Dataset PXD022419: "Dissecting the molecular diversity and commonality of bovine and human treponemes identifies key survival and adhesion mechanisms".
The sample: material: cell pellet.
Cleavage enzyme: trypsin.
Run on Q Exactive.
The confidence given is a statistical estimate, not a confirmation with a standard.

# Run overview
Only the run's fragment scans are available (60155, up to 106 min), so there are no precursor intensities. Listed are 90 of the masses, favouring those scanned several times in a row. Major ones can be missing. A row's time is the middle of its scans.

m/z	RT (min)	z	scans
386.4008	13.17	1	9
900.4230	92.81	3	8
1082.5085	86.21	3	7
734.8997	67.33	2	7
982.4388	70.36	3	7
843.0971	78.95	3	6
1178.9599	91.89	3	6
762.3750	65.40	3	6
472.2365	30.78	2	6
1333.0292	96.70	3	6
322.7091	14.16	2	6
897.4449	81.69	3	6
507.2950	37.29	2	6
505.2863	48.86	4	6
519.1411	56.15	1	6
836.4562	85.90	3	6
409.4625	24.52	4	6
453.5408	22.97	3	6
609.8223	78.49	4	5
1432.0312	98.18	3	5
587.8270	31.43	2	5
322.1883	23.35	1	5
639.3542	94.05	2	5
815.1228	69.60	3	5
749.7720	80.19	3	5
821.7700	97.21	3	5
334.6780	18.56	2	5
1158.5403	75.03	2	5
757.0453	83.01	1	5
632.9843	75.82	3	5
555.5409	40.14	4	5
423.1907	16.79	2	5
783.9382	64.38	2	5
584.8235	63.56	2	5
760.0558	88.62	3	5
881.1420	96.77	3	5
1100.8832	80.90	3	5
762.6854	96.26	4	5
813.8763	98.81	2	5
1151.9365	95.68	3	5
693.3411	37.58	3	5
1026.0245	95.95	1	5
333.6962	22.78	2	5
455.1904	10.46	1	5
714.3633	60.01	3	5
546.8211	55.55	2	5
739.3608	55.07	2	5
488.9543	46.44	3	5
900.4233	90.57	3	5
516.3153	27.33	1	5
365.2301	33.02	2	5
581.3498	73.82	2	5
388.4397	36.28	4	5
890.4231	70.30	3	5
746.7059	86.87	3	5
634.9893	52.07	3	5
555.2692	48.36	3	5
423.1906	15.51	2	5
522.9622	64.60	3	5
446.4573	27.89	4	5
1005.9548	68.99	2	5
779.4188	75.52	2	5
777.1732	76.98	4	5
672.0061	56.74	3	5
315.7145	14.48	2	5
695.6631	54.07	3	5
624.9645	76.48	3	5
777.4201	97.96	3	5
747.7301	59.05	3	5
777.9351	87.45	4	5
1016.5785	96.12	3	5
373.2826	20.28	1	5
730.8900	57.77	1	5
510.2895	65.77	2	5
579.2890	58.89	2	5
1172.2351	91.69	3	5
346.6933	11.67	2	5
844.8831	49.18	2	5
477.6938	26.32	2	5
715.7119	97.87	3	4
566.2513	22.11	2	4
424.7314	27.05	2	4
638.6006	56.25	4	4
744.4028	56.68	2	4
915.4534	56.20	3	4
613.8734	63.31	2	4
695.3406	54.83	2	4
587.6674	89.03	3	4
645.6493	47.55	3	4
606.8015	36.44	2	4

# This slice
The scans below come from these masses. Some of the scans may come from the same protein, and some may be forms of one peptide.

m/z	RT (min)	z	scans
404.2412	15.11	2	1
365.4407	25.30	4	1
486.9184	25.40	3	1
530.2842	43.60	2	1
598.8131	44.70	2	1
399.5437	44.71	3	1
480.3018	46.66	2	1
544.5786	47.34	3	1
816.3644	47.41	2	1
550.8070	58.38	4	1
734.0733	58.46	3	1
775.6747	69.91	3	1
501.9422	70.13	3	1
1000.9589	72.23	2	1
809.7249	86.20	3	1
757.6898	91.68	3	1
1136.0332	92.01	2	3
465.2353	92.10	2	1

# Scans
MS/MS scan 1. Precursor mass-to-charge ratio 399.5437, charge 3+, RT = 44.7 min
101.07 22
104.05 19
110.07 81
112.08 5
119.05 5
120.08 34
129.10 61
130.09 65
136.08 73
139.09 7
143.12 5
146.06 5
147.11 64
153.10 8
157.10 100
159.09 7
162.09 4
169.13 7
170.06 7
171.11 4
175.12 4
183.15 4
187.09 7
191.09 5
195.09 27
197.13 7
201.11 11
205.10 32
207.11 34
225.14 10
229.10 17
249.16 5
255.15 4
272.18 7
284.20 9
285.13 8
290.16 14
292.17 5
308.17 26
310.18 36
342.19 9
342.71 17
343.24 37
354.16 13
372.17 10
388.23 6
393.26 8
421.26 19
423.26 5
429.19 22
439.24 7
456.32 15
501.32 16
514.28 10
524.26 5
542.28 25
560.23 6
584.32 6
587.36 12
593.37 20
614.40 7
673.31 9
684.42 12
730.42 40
Fragment ions:
m/z 104.05: Imm-M
m/z 110.07: Imm-H
m/z 120.08: Imm-F
m/z 129.10: y1-H2O+
m/z 130.09: y1-NH3+
m/z 136.08: Imm-Y
m/z 147.11: y1+
m/z 205.10: a2+
m/z 284.20: int. GLI
m/z 292.17: y2-H2O+
m/z 308.17: int. HGL
m/z 310.18: y2+
m/z 354.16: int. SFH-H2O
m/z 372.17: int. SFH
m/z 421.26: int. HGLI
m/z 423.26: y3+
m/z 429.19: int. SFHG
m/z 593.37: y5+
m/z 730.42: y6+
Candidate: TMSFHGLIYK (confidence 0.99)
Protein: Extracellular solute-binding protein (FUT82_07510, A0AAE6ITW6, Treponema phagedenis)
Probably mixed in: IPMLPVK, charge 2, m/z 399.25; its peaks: y3+ 343.24, y4+ 456.32, y5+ 587.36, y6+ 684.42

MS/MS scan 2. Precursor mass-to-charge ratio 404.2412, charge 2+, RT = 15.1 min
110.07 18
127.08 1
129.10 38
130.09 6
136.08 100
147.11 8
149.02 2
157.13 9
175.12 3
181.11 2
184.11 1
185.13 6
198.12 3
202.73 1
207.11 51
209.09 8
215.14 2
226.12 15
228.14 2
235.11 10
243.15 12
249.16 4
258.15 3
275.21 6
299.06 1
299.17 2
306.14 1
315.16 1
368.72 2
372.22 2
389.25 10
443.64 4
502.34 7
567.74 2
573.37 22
Fragment ions:
m/z 129.10: y1-H2O+
m/z 130.09: y1-NH3+
m/z 136.08: Imm-Y
m/z 147.11: y1+
m/z 157.13: int. AI-CO
m/z 185.13: int. AI
m/z 207.11: a2+
m/z 228.14: int. IN
m/z 235.11: b2+
m/z 243.15: int. NK
m/z 275.21: y2+
m/z 299.17: int. AIN
m/z 306.14: b3+
m/z 368.72: y6++
m/z 372.22: y3-NH3+
m/z 389.25: y3+
m/z 502.34: y4+
m/z 573.37: y5+
Candidate: AYAINKK (confidence 0.99)
Protein: 3-oxo-5-alpha-steroid 4-dehydrogenase 1 (FUT82_16960, A0A0B7GT49, Treponema phagedenis)

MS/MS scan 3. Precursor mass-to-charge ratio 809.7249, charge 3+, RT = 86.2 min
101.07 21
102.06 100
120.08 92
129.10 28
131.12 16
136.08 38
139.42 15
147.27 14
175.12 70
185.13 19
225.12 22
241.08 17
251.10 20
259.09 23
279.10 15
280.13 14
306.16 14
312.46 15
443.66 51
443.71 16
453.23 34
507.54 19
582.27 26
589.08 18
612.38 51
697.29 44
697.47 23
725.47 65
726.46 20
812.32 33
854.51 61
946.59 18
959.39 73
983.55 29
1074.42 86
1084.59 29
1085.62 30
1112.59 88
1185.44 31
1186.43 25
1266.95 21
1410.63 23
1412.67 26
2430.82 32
Fragment ions:
m/z 101.07: Imm-Q
m/z 102.06: Imm-E
m/z 120.08: Imm-F
m/z 175.12: y1+
m/z 185.13: int. LA
m/z 241.08: int. EE-H2O
m/z 259.09: int. EE
m/z 306.16: y2+
m/z 453.23: y3+
m/z 582.27: y4+
m/z 612.38: b6+
m/z 697.29: y5+
m/z 697.47: a7+
m/z 725.47: b7+
m/z 812.32: y6+
m/z 854.51: b8+
m/z 959.39: y7+
m/z 983.55: b9+
m/z 1074.42: y8+
m/z 1084.59: a10+
m/z 1112.59: b10+
m/z 1185.44: y9-NH3+
Candidate: RTGLLALEEEIQDFDDEFMR (confidence 0.99)
Protein: Motility protein A (motA, Q56331, Treponema phagedenis)

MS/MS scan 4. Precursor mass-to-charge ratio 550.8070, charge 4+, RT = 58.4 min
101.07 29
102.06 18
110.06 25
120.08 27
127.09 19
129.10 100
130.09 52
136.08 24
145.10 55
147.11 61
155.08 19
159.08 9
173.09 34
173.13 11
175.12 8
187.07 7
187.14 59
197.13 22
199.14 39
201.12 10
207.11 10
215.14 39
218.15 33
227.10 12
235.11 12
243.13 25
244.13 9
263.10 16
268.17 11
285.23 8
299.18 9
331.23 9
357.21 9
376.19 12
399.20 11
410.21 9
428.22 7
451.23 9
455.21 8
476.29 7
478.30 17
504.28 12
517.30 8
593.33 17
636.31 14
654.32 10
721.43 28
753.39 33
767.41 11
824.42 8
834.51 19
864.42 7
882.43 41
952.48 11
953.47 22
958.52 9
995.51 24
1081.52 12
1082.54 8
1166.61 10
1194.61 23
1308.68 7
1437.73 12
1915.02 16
Fragment ions:
m/z 101.07: Imm-Q
m/z 102.06: Imm-E
m/z 120.08: Imm-F
m/z 129.10: y1-H2O+
m/z 130.09: y1-NH3+
m/z 145.10: a2+
m/z 147.11: y1+
m/z 155.08: b2-H2O+
m/z 173.09: b2+
m/z 201.12: y2-NH3+
m/z 218.15: y2+
m/z 268.17: b3-H2O+
m/z 299.18: int. AAR
m/z 331.23: y3+
m/z 357.21: int. IKD
m/z 376.19: int. DFL
m/z 428.22: int. EAAR
m/z 455.21: int. PEID
m/z 478.30: y4+
m/z 504.28: int. IKDF
m/z 517.30: y9++
m/z 593.33: y5+
m/z 721.43: y6+
m/z 834.51: y7+
m/z 1915.02: y17+
Candidate: ATLEAARPEIDAQIKDFLAK (confidence 0.99)
Protein: Extracellular solute-binding protein (FUT82_07510, A0AAE6ITW6, Treponema phagedenis)

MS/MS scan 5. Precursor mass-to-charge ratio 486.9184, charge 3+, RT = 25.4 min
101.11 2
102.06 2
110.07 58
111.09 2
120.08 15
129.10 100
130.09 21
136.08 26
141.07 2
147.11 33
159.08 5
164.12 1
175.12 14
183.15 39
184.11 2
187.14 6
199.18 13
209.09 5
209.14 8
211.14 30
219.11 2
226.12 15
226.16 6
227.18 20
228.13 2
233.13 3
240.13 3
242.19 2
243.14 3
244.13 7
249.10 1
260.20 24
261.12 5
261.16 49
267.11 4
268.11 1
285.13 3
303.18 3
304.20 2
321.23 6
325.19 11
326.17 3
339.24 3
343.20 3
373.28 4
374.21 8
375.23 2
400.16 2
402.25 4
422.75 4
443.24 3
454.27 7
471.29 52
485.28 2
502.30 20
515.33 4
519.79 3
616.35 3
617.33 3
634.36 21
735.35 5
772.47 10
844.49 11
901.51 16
Fragment ions:
m/z 101.11: Imm-K
m/z 102.06: Imm-E
m/z 110.07: Imm-H
m/z 120.08: Imm-F
m/z 141.07: b2-H2O+
m/z 159.08: b2+
m/z 175.12: y1+
m/z 303.18: y2+
m/z 402.25: y3+
m/z 515.33: y4+
m/z 519.79: y8++
m/z 772.47: y6+
m/z 901.51: y7+
Candidate: SADFHEKEIVQR (confidence 0.99)
Protein: Motility protein A (motA, Q56331, Treponema phagedenis)
Probably mixed in: KPIYPLNK, charge 2, m/z 486.80; its peaks: y1+ 147.11, b2+ 226.16, y2+ 261.16, b3+ 339.24, y4+ 471.29, b4+ 502.30, y5+ 634.36

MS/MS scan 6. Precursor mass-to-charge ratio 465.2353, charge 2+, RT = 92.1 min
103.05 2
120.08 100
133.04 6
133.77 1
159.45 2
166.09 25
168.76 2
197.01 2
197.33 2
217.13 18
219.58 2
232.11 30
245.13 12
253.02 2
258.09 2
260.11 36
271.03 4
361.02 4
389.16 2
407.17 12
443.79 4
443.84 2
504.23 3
Fragment ions:
m/z 120.08: Imm-F
m/z 133.04: a1+
m/z 166.09: y1+
m/z 217.13: int. FP-CO
m/z 232.11: a2+
m/z 245.13: int. FP
m/z 260.11: b2+
m/z 389.16: b3-H2O+
m/z 407.17: b3+
m/z 504.23: b4+
Candidate: C(+57.02)VFPFIF (confidence 0.98)
Protein: 3-oxo-5-alpha-steroid 4-dehydrogenase 1 (FUT82_16960, A0A0B7GT49, Treponema phagedenis)

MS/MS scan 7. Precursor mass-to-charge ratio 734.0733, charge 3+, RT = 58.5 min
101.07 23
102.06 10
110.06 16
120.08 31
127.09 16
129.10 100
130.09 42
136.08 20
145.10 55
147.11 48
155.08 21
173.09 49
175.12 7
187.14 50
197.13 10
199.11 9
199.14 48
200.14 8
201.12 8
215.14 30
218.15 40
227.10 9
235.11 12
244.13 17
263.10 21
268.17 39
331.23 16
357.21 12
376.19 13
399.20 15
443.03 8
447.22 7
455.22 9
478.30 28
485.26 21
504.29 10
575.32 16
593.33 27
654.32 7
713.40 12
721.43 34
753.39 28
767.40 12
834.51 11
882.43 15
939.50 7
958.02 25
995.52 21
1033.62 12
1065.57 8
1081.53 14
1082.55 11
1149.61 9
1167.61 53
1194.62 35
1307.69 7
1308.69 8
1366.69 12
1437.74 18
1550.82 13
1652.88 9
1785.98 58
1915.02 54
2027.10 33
Same neutral mass as scan 4, at another charge and at about the same time. Shared peaks include that scan's y1+, y2+, y3+, y4+, y5+, y6+, y7+ and y17+.
Fragment ions:
m/z 101.07: Imm-Q
m/z 102.06: Imm-E
m/z 120.08: Imm-F
m/z 129.10: y1-H2O+
m/z 130.09: y1-NH3+
m/z 145.10: a2+
m/z 147.11: y1+
m/z 155.08: b2-H2O+
m/z 173.09: b2+
m/z 187.14: int. TL-CO
m/z 197.13: int. TL-H2O
m/z 199.11: int. PE-CO
m/z 200.14: y2-H2O+
m/z 201.12: y2-NH3+
m/z 215.14: int. TL
m/z 218.15: y2+
m/z 227.10: int. PE
m/z 235.11: int. DF-CO
m/z 244.13: int. KD
m/z 263.10: int. DF
m/z 268.17: b3-H2O+
m/z 331.23: y3+
m/z 357.21: int. IKD
m/z 376.19: int. DFL
m/z 447.22: int. DFLA
m/z 455.22: int. PEID
m/z 478.30: y4+
m/z 504.29: int. IKDF
m/z 575.32: y5-H2O+
m/z 593.33: y5+
m/z 713.40: b7+
m/z 721.43: y6+
m/z 834.51: y7+
m/z 939.50: b9+
m/z 958.02: y17++
m/z 1033.62: y9+
m/z 1167.61: b11+
m/z 1366.69: b13+
m/z 1785.98: y16+
m/z 1915.02: y17+
Candidate: ATLEAARPEIDAQIKDFLAK (confidence 0.99)
Protein: Extracellular solute-binding protein (FUT82_07510, A0AAE6ITW6, Treponema phagedenis)

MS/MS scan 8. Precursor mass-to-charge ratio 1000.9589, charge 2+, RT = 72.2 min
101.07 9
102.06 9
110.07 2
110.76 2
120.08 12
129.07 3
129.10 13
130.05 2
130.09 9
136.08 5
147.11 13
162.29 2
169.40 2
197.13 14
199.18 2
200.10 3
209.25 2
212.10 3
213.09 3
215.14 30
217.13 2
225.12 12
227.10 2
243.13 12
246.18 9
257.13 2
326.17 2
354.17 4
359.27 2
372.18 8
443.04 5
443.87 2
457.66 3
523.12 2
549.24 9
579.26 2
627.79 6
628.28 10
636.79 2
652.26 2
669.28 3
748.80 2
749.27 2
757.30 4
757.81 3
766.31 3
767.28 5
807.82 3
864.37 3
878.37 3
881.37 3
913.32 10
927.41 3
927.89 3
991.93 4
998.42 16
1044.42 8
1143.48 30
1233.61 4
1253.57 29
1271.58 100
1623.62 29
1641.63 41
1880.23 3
Fragment ions: none made
Candidate: unknown

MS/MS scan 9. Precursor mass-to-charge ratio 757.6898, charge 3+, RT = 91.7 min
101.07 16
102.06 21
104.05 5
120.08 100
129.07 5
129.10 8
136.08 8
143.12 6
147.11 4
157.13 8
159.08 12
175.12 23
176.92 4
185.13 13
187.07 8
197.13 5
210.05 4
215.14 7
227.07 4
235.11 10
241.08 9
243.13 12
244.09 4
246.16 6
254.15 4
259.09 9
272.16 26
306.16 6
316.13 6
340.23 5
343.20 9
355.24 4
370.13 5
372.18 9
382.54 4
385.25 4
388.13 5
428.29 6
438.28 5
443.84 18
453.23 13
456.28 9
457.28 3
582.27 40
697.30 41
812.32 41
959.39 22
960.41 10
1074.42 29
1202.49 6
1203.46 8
Relative to scan 3, this peptide measures about 156.11 Da lighter. The peaks in common include that scan's y1+, y2+, y3+, y4+, y5+, y6+, y7+ and y8+. Shifted by that mass: scan 3's b6+ to 456.28 (b5+ here).
Fragment ions:
m/z 101.07: Imm-Q
m/z 102.06: Imm-E
m/z 104.05: Imm-M
m/z 120.08: Imm-F
m/z 157.13: int. LA-CO
m/z 159.08: b2+
m/z 175.12: y1+
m/z 185.13: int. LA
m/z 215.14: int. LE-CO
m/z 241.08: int. EE-H2O
m/z 243.13: int. LE
m/z 244.09: int. QD
m/z 254.15: b3-H2O+
m/z 259.09: int. EE
m/z 272.16: b3+
m/z 306.16: y2+
m/z 355.24: int. GLLA
m/z 370.13: int. EEE-H2O
m/z 372.18: int. LEE
m/z 385.25: b4+
m/z 388.13: int. EEE
m/z 438.28: b5-H2O+
m/z 453.23: y3+
m/z 456.28: b5+
m/z 582.27: y4+
m/z 697.30: y5+
m/z 812.32: y6+
m/z 959.39: y7+
m/z 1074.42: y8+
m/z 1202.49: y9+
Candidate: TGLLALEEEIQDFDDEFMR (confidence 0.99)
Protein: Motility protein A (motA, Q56331, Treponema phagedenis)

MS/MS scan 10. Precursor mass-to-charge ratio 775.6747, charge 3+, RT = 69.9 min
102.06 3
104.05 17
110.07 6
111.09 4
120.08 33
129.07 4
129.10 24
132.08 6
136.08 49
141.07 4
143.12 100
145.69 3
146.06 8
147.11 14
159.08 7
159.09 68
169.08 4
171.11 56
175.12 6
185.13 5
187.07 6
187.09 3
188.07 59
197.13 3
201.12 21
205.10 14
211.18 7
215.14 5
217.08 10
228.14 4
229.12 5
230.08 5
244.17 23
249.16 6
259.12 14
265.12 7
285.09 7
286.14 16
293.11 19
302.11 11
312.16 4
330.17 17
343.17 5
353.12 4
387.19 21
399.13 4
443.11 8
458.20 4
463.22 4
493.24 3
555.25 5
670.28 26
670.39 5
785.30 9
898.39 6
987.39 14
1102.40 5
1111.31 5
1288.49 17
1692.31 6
Fragment ions: none made
Candidate: unknown

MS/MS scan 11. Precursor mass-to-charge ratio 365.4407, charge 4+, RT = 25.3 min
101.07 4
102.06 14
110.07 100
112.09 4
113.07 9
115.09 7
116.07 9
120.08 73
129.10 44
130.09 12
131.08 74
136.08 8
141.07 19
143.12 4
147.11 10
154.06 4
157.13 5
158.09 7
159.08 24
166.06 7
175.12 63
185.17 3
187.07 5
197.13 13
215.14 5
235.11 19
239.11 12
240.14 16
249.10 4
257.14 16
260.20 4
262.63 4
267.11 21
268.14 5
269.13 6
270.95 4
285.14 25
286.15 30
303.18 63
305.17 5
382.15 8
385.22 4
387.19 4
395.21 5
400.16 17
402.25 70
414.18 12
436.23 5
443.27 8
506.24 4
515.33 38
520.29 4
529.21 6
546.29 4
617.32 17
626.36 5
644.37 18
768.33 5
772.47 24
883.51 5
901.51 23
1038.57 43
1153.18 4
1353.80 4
The same neutral mass as scan 5, at another charge and at about the same time. The peaks in common include that scan's b2+, y1+, y2+, y3+, y4+, y6+ and y7+.
Fragment ions:
m/z 101.07: Imm-Q
m/z 102.06: Imm-E
m/z 110.07: Imm-H
m/z 112.09: Imm-R-NH3
m/z 120.08: Imm-F
m/z 131.08: a2+
m/z 141.07: b2-H2O+
m/z 158.09: y1-NH3+
m/z 159.08: b2+
m/z 175.12: y1+
m/z 187.07: int. AD
m/z 239.11: int. HE-CO
m/z 249.10: int. HE-H2O
m/z 257.14: int. FH-CO
m/z 267.11: int. HE
m/z 285.14: int. FH
m/z 286.15: y2-NH3+
m/z 303.18: y2+
m/z 385.22: y3-NH3+
m/z 387.19: int. EKE
m/z 395.21: int. HEK
m/z 400.16: int. DFH
m/z 402.25: y3+
m/z 414.18: int. FHE
m/z 515.33: y4+
m/z 529.21: int. DFHE
m/z 626.36: y5-H2O+
m/z 644.37: y5+
m/z 772.47: y6+
m/z 883.51: y7-H2O+
m/z 901.51: y7+
m/z 1038.57: y8+
Candidate: SADFHEKEIVQR (confidence 0.99)
Protein: Motility protein A (motA, Q56331, Treponema phagedenis)

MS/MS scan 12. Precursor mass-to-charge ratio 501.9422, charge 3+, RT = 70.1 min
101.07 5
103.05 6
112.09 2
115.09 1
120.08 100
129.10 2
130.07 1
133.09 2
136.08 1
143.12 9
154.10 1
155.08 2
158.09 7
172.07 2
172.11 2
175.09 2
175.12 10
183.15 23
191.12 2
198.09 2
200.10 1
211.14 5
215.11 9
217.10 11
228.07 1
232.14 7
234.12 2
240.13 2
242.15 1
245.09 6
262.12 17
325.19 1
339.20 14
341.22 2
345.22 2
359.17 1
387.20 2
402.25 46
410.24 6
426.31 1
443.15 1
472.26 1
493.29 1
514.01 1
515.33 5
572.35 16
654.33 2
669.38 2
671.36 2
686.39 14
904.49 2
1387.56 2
Fragment ions:
m/z 101.07: Imm-Q
m/z 112.09: Imm-R-NH3
m/z 120.08: Imm-F
m/z 158.09: y1-NH3+
m/z 172.07: int. NG
m/z 172.11: int. QA-CO
m/z 175.12: y1+
m/z 183.15: int. PI-CO
m/z 200.10: int. QA
m/z 211.14: int. PI
m/z 215.11: y2-NH3+
m/z 232.14: y2+
m/z 234.12: a2+
m/z 242.15: int. IQ
m/z 245.09: b2-NH3+
m/z 262.12: b2+
m/z 325.19: int. NPI
m/z 339.20: int. PIQ
m/z 341.22: int. GLGI
m/z 345.22: y3+
m/z 359.17: b3+
m/z 402.25: y4+
m/z 410.24: int. PIQA
m/z 472.26: b4+
m/z 515.33: y5+
m/z 572.35: y6+
m/z 654.33: b6-NH3+
m/z 669.38: y7-NH3+
m/z 671.36: b6+
m/z 686.39: y7+
m/z 904.49: y9+
Candidate: FNPIQAFNGLGIGR (confidence 0.99)
Protein: Extracellular solute-binding protein (FUT82_07510, A0AAE6ITW6, Treponema phagedenis)

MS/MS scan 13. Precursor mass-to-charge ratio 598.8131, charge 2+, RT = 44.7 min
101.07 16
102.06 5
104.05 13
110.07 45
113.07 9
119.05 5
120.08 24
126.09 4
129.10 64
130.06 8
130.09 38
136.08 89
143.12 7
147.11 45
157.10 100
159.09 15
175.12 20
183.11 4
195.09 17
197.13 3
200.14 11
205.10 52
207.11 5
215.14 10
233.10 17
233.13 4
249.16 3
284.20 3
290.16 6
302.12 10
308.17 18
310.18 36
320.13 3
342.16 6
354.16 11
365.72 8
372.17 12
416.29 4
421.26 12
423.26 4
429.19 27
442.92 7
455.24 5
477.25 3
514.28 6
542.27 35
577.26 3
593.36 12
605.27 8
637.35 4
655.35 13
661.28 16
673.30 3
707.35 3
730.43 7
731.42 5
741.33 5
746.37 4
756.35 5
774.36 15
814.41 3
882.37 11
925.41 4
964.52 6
Same neutral mass as scan 1, in a different charge state and at about the same time. Shared peaks include scan 1's y1+, y2+, y3+, y5+ and y6+.
Fragment ions:
m/z 104.05: Imm-M
m/z 110.07: Imm-H
m/z 120.08: Imm-F
m/z 129.10: y1-H2O+
m/z 130.09: y1-NH3+
m/z 136.08: Imm-Y
m/z 147.11: y1+
m/z 195.09: int. HG
m/z 205.10: a2+
m/z 233.10: b2+
m/z 284.20: int. GLI
m/z 302.12: b3-H2O+
m/z 308.17: int. HGL
m/z 310.18: y2+
m/z 320.13: b3+
m/z 342.16: int. FHG
m/z 354.16: int. SFH-H2O
m/z 365.72: y6++
m/z 372.17: int. SFH
m/z 421.26: int. HGLI
m/z 423.26: y3+
m/z 429.19: int. SFHG
m/z 455.24: int. FHGL
m/z 593.36: y5+
m/z 661.28: b6+
m/z 730.43: y6+
m/z 746.37: a7+
m/z 756.35: b7-H2O+
m/z 774.36: b7+
m/z 964.52: y8+
Candidate: TMSFHGLIYK (confidence 0.99)
Protein: Extracellular solute-binding protein (FUT82_07510, A0AAE6ITW6, Treponema phagedenis)

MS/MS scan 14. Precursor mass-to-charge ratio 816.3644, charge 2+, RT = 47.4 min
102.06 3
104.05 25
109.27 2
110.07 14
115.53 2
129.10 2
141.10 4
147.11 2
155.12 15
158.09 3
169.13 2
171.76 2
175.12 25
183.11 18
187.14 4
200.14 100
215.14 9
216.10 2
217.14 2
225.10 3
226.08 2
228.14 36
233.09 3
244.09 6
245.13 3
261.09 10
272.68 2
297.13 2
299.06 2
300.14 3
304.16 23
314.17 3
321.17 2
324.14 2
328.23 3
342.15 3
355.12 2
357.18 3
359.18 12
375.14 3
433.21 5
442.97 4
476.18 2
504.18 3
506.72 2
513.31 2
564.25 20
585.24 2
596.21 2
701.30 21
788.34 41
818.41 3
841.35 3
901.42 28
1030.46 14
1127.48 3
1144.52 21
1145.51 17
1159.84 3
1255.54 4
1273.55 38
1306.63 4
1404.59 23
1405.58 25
Fragment ions:
m/z 102.06: Imm-E
m/z 104.05: Imm-M
m/z 110.07: Imm-H
m/z 158.09: y1-NH3+
m/z 175.12: y1+
m/z 200.14: a2+
m/z 216.10: int. EN-CO
m/z 217.14: int. LM-CO
m/z 225.10: int. SH
m/z 226.08: int. EN-H2O
m/z 228.14: b2+
m/z 233.09: int. ME-CO
m/z 244.09: int. EN
m/z 245.13: int. LM
m/z 261.09: int. ME
m/z 304.16: y2+
m/z 342.15: b3-NH3+
m/z 357.18: int. NEL
m/z 359.18: b3+
m/z 375.14: int. MEN
m/z 433.21: y3+
m/z 504.18: int. MENE
m/z 564.25: y4+
m/z 585.24: b5-NH3+
m/z 701.30: y5+
m/z 788.34: y6+
m/z 901.42: y7+
m/z 1030.46: y8+
m/z 1127.48: y9-NH3+
m/z 1144.52: y9+
m/z 1255.54: y10-H2O+
m/z 1273.55: y10+
m/z 1404.59: y11+
Candidate: NLMENELSHMEER (confidence 0.99)
Protein: Motility protein A (motA, Q56331, Treponema phagedenis)

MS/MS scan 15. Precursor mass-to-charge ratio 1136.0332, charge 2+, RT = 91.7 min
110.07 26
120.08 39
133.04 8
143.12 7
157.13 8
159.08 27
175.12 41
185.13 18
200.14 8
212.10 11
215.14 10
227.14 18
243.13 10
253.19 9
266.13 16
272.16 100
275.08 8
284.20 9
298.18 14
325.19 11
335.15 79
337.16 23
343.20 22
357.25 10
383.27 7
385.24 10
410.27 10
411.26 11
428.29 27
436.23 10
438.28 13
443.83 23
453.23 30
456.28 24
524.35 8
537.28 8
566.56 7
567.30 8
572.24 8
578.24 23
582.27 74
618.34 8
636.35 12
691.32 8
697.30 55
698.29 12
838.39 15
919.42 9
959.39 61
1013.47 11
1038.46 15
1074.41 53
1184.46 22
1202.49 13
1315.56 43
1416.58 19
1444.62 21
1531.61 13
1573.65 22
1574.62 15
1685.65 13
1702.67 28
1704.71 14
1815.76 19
Same neutral mass as scan 9, in a different charge state and at about the same time. The peaks in common include scan 9's b5+, y1+, y3+, y4+, y5+, y7+, y8+ and y9+.
Fragment ions:
m/z 120.08: Imm-F
m/z 157.13: int. LA-CO
m/z 159.08: b2+
m/z 175.12: y1+
m/z 185.13: int. LA
m/z 215.14: int. LE-CO
m/z 243.13: int. LE
m/z 272.16: b3+
m/z 284.20: int. GLL
m/z 357.25: a4+
m/z 385.24: b4+
m/z 428.29: a5+
m/z 438.28: b5-H2O+
m/z 453.23: y3+
m/z 456.28: b5+
m/z 582.27: y4+
m/z 697.30: y5+
m/z 959.39: y7+
m/z 1074.41: y8+
m/z 1184.46: y9-H2O+
m/z 1202.49: y9+
m/z 1315.56: y10+
m/z 1444.62: y11+
m/z 1573.65: y12+
m/z 1685.65: y13-NH3+
m/z 1702.67: y13+
m/z 1815.76: y14+
Candidate: TGLLALEEEIQDFDDEFMR (confidence 0.99)
Protein: Motility protein A (motA, Q56331, Treponema phagedenis)
Probably mixed in: AGHAVTVFDNLSSGMLC(+57.02)NLFDDAEFIAGDC(+57.02)R, charge 3, m/z 1134.85; its peaks: b3+ 266.13, y2+ 335.15, b4+ 337.16, b5+ 436.23, b6+ 537.28, y5+ 578.24, b7+ 636.35, y6+ 691.32, y7+ 838.39, y9+ 1038.46

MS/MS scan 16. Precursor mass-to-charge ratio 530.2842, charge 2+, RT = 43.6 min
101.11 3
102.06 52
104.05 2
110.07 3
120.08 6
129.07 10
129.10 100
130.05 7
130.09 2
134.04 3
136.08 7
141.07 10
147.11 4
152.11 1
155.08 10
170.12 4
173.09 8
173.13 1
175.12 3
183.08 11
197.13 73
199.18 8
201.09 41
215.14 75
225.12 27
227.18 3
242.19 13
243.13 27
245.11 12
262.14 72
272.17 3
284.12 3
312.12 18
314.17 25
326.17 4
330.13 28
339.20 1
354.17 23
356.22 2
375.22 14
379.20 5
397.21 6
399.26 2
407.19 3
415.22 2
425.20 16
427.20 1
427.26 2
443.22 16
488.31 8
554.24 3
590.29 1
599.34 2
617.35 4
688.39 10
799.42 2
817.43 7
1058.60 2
Fragment ions:
m/z 101.11: Imm-K
m/z 102.06: a1+
m/z 134.04: y1+
m/z 173.09: int. EA-CO
m/z 183.08: int. EA-H2O
m/z 199.18: int. LI-CO
m/z 201.09: int. EA
m/z 215.14: a2+
m/z 225.12: b2-H2O+
m/z 227.18: int. LI
m/z 242.19: int. IK
m/z 243.13: b2+
m/z 245.11: y2-NH3+
m/z 262.14: y2+
m/z 312.12: int. EAE-H2O
m/z 314.17: int. LEA
m/z 330.13: int. EAE
m/z 354.17: b3-H2O+
m/z 356.22: int. ELI
m/z 375.22: y3+
m/z 415.22: a4+
m/z 425.20: b4-H2O+
m/z 427.26: int. AELI
m/z 443.22: b4+
m/z 488.31: y4+
m/z 554.24: b5-H2O+
m/z 599.34: y5-H2O+
m/z 617.35: y5+
m/z 688.39: y6+
m/z 799.42: y7-H2O+
m/z 817.43: y7+
Candidate: ELEAELIKD (confidence 0.99)
Protein: Motility protein A (motA, Q56331, Treponema phagedenis)

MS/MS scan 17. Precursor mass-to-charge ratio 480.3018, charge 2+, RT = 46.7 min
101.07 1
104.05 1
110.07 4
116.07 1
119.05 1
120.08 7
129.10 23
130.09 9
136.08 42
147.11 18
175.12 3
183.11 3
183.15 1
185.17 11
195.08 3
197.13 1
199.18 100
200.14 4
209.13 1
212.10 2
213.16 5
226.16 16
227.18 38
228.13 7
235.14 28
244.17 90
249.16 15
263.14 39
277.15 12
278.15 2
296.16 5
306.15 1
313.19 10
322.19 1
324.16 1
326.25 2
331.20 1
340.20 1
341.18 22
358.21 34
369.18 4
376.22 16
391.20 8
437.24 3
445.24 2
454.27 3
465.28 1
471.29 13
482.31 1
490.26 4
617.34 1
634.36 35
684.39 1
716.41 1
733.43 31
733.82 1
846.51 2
Fragment ions:
m/z 129.10: y1-H2O+
m/z 130.09: y1-NH3+
m/z 136.08: Imm-Y
m/z 147.11: y1+
m/z 185.17: int. LV-CO
m/z 199.18: a2+
m/z 200.14: int. LN-CO
m/z 212.10: int. NP
m/z 213.16: int. LV
m/z 226.16: y2-H2O+
m/z 227.18: b2+
m/z 228.13: int. LN
m/z 235.14: int. VY-CO
m/z 244.17: y2+
m/z 249.16: int. YL-CO
m/z 263.14: int. VY
m/z 277.15: int. YL
m/z 326.25: b3+
m/z 340.20: y3-H2O+
m/z 341.18: y3-NH3+
m/z 358.21: y3+
m/z 376.22: int. LVY
m/z 391.20: int. YLN
m/z 454.27: y4-NH3+
m/z 471.29: y4+
m/z 490.26: int. VYLN
m/z 617.34: y5-NH3+
m/z 634.36: y5+
m/z 733.43: y6+
m/z 846.51: y7+
Candidate: LLVYLNPK (confidence 0.99)
Protein: Motility protein A (motA, Q56331, Treponema phagedenis)

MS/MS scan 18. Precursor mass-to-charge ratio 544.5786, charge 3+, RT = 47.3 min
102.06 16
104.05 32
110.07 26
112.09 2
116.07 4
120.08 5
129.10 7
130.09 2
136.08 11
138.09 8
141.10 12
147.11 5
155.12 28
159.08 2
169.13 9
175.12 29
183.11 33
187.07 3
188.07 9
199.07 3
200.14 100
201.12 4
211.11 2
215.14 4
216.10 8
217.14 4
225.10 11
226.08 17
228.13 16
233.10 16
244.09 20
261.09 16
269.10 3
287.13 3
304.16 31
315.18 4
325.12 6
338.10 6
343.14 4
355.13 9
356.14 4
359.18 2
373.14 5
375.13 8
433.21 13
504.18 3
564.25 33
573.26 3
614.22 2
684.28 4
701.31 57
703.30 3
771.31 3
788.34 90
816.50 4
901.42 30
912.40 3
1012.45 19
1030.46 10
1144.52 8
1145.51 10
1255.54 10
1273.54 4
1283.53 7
The same neutral mass as scan 14, in a different charge state and at about the same time. The peaks in common include that scan's y3+, y4+, y5+, y6+, y7+, y8+, y9+ and y10+.
Fragment ions:
m/z 102.06: Imm-E
m/z 104.05: Imm-M
m/z 110.07: Imm-H
m/z 112.09: Imm-R-NH3
m/z 175.12: y1+
m/z 183.11: int. LS-H2O
m/z 200.14: a2+
m/z 201.12: int. LS
m/z 211.11: b2-NH3+
m/z 216.10: int. EN-CO
m/z 225.10: int. SH
m/z 226.08: int. EN-H2O
m/z 228.13: b2+
m/z 233.10: int. ME-CO
m/z 244.09: int. EN
m/z 261.09: int. ME
m/z 269.10: int. HM
m/z 287.13: y2-NH3+
m/z 304.16: y2+
m/z 355.13: int. ENE-H2O
m/z 359.18: b3+
m/z 373.14: int. ENE
m/z 375.13: int. MEN
m/z 433.21: y3+
m/z 504.18: int. MENE
m/z 564.25: y4+
m/z 684.28: y5-NH3+
m/z 701.31: y5+
m/z 771.31: y6-NH3+
m/z 788.34: y6+
m/z 901.42: y7+
m/z 1012.45: y8-H2O+
m/z 1030.46: y8+
m/z 1144.52: y9+
m/z 1255.54: y10-H2O+
m/z 1273.54: y10+
Candidate: NLMENELSHMEER (confidence 0.99)
Protein: Motility protein A (motA, Q56331, Treponema phagedenis)

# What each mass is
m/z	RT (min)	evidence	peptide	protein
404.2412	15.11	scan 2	AYAINKK	3-oxo-5-alpha-steroid 4-dehydrogenase 1 (A0A0B7GT49)
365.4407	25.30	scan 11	SADFHEKEIVQR	motA
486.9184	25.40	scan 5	SADFHEKEIVQR	motA
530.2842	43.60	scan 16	ELEAELIKD	motA
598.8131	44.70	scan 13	TMSFHGLIYK	Extracellular solute-binding protein (A0AAE6ITW6)
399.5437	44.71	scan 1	TMSFHGLIYK	Extracellular solute-binding protein (A0AAE6ITW6)
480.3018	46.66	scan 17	LLVYLNPK	motA
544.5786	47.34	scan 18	NLMENELSHMEER	motA
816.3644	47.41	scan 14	NLMENELSHMEER	motA
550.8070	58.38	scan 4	ATLEAARPEIDAQIKDFLAK	Extracellular solute-binding protein (A0AAE6ITW6)
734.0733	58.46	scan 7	ATLEAARPEIDAQIKDFLAK	Extracellular solute-binding protein (A0AAE6ITW6)
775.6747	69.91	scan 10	not assigned	-
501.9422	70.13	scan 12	FNPIQAFNGLGIGR	Extracellular solute-binding protein (A0AAE6ITW6)
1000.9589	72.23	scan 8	not assigned	-
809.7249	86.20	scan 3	RTGLLALEEEIQDFDDEFMR	motA
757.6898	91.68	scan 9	TGLLALEEEIQDFDDEFMR	motA
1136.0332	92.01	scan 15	TGLLALEEEIQDFDDEFMR	motA
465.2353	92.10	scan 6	C(+57.02)VFPFIF	3-oxo-5-alpha-steroid 4-dehydrogenase 1 (A0A0B7GT49)

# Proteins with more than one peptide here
- Scans 1, 4, 7, 12 and 13: 3 peptides of Extracellular solute-binding protein (FUT82_07510, A0AAE6ITW6, Treponema phagedenis). These scans cover residues 417-430, 440-449 and 459-478 of its 478 residues.
- Scans 2 and 6: 2 peptides of 3-oxo-5-alpha-steroid 4-dehydrogenase 1 (FUT82_16960, A0A0B7GT49, Treponema phagedenis). These scans cover residues 229-235 and 251-257 of its 257 residues.
- Scans 3, 5, 9, 11, 14, 15, 16, 17 and 18: 6 peptides of Motility protein A (motA, Q56331, Treponema phagedenis). These scans cover residues 68-79, 89-108, 125-137, 240-247 and 251-259 of its 259 residues.